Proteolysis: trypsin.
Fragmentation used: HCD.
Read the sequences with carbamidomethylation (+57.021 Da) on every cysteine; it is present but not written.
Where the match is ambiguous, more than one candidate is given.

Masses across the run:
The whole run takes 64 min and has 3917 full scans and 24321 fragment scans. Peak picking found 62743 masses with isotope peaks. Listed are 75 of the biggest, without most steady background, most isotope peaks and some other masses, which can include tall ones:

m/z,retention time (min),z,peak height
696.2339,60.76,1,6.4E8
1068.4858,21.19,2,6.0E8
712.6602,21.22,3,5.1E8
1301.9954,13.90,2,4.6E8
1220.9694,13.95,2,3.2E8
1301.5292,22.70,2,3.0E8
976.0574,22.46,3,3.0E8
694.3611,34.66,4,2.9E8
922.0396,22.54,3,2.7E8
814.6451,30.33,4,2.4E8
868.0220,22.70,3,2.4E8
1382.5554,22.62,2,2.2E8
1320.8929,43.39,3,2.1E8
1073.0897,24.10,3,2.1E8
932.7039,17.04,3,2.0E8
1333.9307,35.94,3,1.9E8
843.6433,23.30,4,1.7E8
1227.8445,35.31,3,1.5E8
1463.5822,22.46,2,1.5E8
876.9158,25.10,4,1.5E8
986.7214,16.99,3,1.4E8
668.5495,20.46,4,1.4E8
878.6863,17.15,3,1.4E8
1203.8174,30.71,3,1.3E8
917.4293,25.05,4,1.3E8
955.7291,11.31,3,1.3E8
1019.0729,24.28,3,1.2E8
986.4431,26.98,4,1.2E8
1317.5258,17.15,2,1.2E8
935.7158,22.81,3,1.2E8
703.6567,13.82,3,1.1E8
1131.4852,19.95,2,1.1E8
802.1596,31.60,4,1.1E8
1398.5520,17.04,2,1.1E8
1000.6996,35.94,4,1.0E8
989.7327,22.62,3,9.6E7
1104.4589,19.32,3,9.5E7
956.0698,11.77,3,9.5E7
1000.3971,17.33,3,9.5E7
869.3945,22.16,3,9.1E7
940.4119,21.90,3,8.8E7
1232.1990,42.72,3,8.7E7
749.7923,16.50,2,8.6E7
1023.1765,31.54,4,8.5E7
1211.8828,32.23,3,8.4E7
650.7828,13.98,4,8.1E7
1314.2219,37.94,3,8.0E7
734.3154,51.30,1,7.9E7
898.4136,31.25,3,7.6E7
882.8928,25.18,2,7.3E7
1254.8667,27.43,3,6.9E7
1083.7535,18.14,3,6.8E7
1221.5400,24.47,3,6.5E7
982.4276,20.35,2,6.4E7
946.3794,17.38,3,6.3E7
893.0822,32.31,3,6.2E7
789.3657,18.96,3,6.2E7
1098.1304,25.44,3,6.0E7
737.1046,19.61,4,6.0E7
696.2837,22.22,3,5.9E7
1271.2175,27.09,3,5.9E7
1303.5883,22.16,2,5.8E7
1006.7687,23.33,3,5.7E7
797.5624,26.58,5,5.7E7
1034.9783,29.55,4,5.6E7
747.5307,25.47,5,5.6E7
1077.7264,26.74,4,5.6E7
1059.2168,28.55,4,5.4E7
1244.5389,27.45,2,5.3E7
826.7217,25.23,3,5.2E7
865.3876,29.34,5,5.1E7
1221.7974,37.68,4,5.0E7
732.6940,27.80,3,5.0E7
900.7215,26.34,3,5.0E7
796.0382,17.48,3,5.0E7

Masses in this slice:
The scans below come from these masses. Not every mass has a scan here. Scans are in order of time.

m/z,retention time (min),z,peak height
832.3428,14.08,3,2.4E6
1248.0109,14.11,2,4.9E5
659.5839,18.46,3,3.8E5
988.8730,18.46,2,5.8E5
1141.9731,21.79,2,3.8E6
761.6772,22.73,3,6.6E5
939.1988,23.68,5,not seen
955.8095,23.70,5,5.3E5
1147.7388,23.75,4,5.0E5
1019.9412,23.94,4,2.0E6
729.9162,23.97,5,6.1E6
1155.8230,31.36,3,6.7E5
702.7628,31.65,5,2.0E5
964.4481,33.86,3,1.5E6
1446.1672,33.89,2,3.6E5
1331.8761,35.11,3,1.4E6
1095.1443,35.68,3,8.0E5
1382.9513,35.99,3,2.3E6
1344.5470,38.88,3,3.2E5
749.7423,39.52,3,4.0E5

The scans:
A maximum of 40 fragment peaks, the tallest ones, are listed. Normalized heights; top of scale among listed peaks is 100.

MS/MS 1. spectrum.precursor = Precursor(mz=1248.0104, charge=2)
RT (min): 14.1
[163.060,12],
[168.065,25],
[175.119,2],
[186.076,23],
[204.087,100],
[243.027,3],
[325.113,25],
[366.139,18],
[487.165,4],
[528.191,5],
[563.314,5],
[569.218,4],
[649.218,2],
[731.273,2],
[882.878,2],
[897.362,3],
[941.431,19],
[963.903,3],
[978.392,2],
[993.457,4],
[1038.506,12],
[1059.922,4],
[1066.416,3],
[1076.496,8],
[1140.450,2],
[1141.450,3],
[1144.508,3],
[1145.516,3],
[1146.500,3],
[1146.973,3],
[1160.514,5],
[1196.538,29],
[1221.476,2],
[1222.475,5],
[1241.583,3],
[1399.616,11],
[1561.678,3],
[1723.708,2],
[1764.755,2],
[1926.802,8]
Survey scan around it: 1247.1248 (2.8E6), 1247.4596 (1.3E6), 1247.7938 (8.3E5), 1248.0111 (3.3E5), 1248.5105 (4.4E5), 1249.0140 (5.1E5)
Putative IDs:
1) NNSDISSTR carrying about 1502 Da of N-glycan of unsettled composition (highly likely, 90%)
Fragment assignments:
HexNAc	204.087
Y1	1196.538
HexNAc-2H2O	168.065
HexNAc-H2O	186.076
HexHexNAc	366.139
Y2	1399.616
y5	563.314
Hex2HexNAc	528.191
Y0	993.457
Y3	1561.678
y1	175.119
Y4	1723.708

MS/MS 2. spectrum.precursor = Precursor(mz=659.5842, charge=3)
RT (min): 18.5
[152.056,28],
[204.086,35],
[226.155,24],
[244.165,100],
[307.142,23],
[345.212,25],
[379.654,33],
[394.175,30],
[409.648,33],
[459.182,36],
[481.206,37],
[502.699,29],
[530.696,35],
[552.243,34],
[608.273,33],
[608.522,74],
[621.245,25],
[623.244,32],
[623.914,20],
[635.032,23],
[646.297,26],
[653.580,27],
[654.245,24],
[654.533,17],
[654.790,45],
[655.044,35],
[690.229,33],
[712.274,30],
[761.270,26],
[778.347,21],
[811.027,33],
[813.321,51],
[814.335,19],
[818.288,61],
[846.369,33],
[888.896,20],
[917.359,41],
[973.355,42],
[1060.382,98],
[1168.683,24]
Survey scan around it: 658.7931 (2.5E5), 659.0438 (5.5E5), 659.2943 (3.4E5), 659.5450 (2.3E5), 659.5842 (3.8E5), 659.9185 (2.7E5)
Putative IDs:
1) PNCSCAAGVSCTCASSCK (almost certain, 99%)
Fragment assignments:
y9	1060.382
b8	818.288
y7	813.321
y8	973.355
b9	917.359
y4	481.206
y9^2	530.696
y5	552.243
b6	690.229
y3	394.175
y6	712.274
p-H2O^3	653.580
b7	761.270
y2	307.142

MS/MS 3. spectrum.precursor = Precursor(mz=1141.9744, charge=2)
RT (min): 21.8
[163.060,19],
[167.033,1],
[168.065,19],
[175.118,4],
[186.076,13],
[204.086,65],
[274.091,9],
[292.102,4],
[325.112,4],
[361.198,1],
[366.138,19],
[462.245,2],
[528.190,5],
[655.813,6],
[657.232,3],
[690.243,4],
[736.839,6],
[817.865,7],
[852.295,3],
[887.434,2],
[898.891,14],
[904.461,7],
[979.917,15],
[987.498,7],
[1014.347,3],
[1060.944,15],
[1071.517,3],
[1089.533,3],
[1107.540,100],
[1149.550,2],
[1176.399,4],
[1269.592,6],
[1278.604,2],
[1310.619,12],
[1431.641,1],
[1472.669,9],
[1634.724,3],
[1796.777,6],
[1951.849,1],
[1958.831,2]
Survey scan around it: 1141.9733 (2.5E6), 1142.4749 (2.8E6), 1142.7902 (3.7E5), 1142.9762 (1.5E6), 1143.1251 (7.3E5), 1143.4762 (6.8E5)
Putative IDs:
1) GASNLTWR with an N-glycan of about 1378 Da, composition not settled (highly likely, 90%)
Fragment assignments:
Y1	1107.540
HexNAc	204.086
HexNAc-2H2O	168.065
HexHexNAc	366.138
Y5^2	898.891
HexNAc-H2O	186.076
Y2	1310.619
Y3	1472.669
Y4^2	817.865
Y0	904.461
Y2^2	655.813
Y3^2	736.839
Y5	1796.777
Hex2HexNAc	528.190
y1	175.118
Y4	1634.724
y3	462.245
y2	361.198

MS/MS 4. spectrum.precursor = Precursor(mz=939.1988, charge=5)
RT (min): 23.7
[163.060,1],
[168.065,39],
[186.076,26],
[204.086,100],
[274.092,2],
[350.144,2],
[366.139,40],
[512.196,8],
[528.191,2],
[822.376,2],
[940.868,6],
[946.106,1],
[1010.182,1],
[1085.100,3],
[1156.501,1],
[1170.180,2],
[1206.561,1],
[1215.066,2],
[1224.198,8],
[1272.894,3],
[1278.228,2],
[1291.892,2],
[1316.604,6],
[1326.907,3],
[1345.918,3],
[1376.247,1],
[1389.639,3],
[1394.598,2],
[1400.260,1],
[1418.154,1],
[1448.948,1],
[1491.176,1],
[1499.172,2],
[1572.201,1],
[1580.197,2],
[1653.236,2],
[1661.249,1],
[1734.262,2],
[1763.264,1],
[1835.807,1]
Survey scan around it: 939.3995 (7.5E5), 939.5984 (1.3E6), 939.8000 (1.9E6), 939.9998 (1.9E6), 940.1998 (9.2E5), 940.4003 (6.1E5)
Putative IDs: unknown

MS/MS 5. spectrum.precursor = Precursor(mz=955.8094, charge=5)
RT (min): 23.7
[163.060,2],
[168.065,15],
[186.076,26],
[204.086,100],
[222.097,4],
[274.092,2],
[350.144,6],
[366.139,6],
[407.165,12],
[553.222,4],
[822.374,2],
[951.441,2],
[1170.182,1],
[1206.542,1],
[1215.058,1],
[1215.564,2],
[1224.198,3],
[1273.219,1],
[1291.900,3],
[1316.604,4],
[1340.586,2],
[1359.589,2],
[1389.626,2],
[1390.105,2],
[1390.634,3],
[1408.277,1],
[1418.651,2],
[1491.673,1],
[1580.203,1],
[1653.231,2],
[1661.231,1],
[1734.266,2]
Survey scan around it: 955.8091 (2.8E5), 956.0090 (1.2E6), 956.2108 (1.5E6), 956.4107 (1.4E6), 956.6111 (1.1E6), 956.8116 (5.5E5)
Putative IDs: none found

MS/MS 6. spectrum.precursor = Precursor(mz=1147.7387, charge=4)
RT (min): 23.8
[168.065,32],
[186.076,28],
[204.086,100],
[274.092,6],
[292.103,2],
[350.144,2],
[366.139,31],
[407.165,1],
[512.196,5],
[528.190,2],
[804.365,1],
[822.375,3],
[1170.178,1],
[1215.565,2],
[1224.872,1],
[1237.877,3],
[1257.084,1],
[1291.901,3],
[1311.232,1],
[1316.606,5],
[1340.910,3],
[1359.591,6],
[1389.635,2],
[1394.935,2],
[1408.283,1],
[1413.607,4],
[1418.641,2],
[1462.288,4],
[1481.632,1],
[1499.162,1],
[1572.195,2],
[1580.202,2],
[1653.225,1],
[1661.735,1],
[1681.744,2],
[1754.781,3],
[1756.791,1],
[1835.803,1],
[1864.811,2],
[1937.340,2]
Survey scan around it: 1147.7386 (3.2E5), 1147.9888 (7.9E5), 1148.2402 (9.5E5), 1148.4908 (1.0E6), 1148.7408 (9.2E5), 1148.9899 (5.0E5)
Putative IDs: unidentified

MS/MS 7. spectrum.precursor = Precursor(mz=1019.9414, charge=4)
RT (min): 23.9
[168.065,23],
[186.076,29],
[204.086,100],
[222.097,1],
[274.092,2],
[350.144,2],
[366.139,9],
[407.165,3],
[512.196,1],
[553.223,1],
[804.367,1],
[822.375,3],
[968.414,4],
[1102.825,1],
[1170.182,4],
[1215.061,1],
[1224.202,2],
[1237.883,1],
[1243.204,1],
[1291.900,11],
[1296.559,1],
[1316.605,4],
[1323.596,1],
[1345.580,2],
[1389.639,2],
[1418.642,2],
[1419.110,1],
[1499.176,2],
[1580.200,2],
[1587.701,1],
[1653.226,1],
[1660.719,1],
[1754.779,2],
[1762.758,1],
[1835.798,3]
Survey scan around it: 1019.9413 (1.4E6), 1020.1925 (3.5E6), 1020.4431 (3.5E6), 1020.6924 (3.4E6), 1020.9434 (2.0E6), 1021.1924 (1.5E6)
Putative IDs: unidentified

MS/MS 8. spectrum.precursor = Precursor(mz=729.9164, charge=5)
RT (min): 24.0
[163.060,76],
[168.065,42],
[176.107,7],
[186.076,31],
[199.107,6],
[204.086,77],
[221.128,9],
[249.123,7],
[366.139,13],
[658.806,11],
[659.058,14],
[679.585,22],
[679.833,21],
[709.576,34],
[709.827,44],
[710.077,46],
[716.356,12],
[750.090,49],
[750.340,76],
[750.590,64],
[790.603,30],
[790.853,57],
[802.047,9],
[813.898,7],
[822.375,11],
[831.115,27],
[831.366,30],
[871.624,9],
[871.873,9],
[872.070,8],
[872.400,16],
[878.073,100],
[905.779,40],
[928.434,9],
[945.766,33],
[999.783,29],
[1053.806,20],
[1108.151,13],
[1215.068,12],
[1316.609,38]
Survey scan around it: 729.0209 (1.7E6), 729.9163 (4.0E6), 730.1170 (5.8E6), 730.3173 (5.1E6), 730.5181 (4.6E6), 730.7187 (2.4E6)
Putative IDs: no confident match

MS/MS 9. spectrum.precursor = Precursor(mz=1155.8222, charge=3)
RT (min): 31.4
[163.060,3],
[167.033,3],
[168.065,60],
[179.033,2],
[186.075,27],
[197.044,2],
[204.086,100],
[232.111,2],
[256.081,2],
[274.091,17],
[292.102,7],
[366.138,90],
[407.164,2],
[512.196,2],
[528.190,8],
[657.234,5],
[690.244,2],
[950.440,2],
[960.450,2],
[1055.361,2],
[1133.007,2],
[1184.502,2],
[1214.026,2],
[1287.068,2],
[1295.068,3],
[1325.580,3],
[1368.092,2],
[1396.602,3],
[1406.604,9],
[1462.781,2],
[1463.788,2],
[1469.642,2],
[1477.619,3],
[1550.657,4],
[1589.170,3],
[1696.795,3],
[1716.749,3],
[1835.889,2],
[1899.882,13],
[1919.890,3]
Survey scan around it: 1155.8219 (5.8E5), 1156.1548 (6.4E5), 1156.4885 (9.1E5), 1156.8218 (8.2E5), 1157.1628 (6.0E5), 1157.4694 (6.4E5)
Putative IDs: no confident match

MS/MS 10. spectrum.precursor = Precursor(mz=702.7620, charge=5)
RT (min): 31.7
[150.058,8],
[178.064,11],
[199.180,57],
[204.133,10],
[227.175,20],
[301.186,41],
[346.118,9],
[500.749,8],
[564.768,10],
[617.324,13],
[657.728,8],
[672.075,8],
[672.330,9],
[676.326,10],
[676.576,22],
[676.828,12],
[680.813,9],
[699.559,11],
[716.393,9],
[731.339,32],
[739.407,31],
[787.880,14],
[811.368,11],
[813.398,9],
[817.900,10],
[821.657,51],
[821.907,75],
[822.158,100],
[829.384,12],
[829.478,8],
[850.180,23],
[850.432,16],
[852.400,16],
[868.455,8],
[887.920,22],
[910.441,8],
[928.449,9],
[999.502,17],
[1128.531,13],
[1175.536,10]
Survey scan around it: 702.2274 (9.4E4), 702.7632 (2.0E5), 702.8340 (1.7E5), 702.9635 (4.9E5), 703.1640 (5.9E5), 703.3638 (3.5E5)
Putative IDs:
1) IICQGFTGKQGTFHSQQALEYGTKLVGGTTPGK (about even, 60%)
2) another sequence or form (about even, 40%)
Fragment assignments:
a2	199.180
y3	301.186
b2	227.175
y7	617.324
y2	204.133
y8	716.393
int(CQG)	346.118
y9	829.478

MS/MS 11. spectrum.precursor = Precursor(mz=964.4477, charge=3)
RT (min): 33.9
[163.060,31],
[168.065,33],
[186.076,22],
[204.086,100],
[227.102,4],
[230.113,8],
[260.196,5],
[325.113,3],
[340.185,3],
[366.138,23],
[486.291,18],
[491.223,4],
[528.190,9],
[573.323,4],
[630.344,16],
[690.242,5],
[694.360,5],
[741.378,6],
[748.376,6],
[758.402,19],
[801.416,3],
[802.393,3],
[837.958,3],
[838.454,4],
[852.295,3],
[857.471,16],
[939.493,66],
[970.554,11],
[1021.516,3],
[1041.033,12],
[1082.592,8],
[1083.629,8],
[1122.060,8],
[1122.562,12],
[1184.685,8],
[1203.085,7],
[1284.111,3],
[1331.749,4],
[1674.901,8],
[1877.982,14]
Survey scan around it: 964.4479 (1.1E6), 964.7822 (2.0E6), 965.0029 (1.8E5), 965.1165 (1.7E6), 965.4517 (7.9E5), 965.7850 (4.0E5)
Putative IDs:
1) TQN[+1216.4229]FTLLVQGSPELK (highly likely, 90%)
Fragment assignments:
HexNAc	204.086
Y1^2	939.493
HexNAc-2H2O	168.065
HexHexNAc	366.138
HexNAc-H2O	186.076
y7	758.402
y4	486.291
y6	630.344
y8	857.471
Y1	1877.982
Y2^2	1041.033
Y3^2+i	1122.562
y9	970.554
Hex2HexNAc	528.190
y11	1184.685
b2	230.113
Y0	1674.901
Y3^2	1122.060
y10	1083.629
Y4^2	1203.085
Y3^3	748.376
y7-NH3	741.378
Y2^3	694.360
y2	260.196
Y0^2+i	838.454
y5	573.323
b4	491.223
int(PE)	227.102
y12	1331.749
int(PEL)	340.185
Y5^2	1284.111
b7-NH3	801.416
Y0^2	837.958
Y4^3	802.393

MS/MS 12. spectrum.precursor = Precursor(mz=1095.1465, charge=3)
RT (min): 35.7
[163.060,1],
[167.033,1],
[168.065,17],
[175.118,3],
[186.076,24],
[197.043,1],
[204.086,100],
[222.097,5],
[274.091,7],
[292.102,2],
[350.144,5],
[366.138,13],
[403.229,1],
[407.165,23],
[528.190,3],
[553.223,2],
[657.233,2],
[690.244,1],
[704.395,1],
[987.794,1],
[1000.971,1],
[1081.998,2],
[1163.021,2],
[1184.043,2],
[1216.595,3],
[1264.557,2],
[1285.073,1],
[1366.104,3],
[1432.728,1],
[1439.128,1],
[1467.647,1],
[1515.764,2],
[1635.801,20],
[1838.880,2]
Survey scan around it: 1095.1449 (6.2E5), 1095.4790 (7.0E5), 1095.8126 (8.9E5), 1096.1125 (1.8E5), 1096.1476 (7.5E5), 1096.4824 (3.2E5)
Putative IDs:
1) DTGELNVTSILDR plus an N-glycan near 1851 Da; its composition is open (highly likely, 90%)
Fragment assignments:
HexNAc	204.086
HexNAc-H2O	186.076
Y1	1635.801
HexNAc-2H2O	168.065
HexHexNAc	366.138
y1	175.118
Hex2HexNAc	528.190
Y4^2	1081.998
Y2	1838.880
Y5^2	1163.021
Y0	1432.728
Y3^2	1000.971
y6	704.395
y3	403.229

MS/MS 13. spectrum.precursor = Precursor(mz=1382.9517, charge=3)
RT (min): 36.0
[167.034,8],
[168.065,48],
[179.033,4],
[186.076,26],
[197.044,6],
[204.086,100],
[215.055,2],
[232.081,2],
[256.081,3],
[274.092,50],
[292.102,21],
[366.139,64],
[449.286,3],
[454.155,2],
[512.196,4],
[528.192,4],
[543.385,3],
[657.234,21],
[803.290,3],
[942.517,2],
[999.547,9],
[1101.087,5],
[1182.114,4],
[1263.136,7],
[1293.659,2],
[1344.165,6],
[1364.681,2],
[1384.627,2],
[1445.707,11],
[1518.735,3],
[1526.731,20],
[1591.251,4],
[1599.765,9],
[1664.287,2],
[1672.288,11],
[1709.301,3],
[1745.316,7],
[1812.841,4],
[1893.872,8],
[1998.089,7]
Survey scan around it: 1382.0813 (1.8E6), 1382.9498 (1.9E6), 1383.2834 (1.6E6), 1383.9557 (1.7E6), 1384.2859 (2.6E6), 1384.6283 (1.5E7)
Putative IDs: unknown

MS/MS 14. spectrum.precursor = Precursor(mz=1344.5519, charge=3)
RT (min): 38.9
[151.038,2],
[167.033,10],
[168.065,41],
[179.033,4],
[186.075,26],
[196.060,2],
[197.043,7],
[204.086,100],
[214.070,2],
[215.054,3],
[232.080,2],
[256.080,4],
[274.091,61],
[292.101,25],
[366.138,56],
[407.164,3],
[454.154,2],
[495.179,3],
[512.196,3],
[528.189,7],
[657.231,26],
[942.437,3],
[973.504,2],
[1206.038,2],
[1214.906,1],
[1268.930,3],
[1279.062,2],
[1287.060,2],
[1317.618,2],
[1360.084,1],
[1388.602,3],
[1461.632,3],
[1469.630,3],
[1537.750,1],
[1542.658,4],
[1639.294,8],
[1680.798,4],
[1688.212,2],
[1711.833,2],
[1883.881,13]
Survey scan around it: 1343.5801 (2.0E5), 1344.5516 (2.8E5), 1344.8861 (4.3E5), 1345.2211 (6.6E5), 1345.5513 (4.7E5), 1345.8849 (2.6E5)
Putative IDs: no peptide assigned

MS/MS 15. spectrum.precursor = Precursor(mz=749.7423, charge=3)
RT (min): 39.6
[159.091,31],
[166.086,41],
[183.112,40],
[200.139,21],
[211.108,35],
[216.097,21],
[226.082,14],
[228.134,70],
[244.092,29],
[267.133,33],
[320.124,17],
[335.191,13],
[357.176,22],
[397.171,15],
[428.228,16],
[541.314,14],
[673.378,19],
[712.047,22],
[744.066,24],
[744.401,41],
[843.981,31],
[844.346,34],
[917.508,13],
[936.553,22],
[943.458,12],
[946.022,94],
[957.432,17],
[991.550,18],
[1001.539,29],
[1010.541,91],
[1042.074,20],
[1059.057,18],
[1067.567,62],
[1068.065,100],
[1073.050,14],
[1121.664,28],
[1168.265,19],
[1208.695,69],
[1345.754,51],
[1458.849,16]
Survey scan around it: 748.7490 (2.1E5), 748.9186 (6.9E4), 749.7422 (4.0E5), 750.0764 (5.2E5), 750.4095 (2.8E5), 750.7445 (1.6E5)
Putative IDs:
1) INEGFDLLHSGKSIRTVLTF (almost certain, 99%)
Fragment assignments:
y19^2+i	1068.065
y17^2	946.022
y18^2	1010.541
b2	228.134
y11	1208.695
y19^2	1067.567
y12	1345.754
p-NH3^3+i	744.401
y1	166.086
b2-NH3	211.108
y2	267.133
y15^2	843.981
int(NE)	244.092
y18-H2O^2	1001.539
y10	1121.664
p-NH3^3	744.066
y19^3	712.047
y8	936.553
b3	357.176
int(NE-CO)	216.097
a2	200.139
y12^2	673.378
y19-NH3^2	1059.057
int(GFD)	320.124
y13	1458.849
b4-NH3	397.171
int(NE-H2O)	226.082
y16^2	917.508

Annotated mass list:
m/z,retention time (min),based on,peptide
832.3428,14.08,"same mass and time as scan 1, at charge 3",NNSDISSTR plus an N-glycan near 1502 Da; its composition is open
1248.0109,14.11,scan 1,NNSDISSTR plus an N-glycan near 1502 Da; its composition is open
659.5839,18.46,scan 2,PNCSCAAGVSCTCASSCK
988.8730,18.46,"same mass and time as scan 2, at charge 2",PNCSCAAGVSCTCASSCK
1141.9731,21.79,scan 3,"GASNLTWR with an N-glycan of about 1378 Da, composition not settled"
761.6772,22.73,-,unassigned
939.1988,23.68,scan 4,unassigned
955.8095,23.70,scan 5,unassigned
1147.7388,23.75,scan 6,unassigned
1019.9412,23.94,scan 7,unassigned
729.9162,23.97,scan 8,unassigned
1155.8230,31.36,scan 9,unassigned
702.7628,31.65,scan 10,IICQGFTGKQGTFHSQQALEYGTKLVGGTTPGK (uncertain)
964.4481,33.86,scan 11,TQN[+1216.4229]FTLLVQGSPELK
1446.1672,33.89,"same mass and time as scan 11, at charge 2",TQN[+1216.4229]FTLLVQGSPELK
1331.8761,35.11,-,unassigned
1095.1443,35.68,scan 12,"DTGELNVTSILDR with an N-glycan of about 1851 Da, composition not settled"
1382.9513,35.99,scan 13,unassigned
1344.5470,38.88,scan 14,unassigned
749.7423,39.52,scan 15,INEGFDLLHSGKSIRTVLTF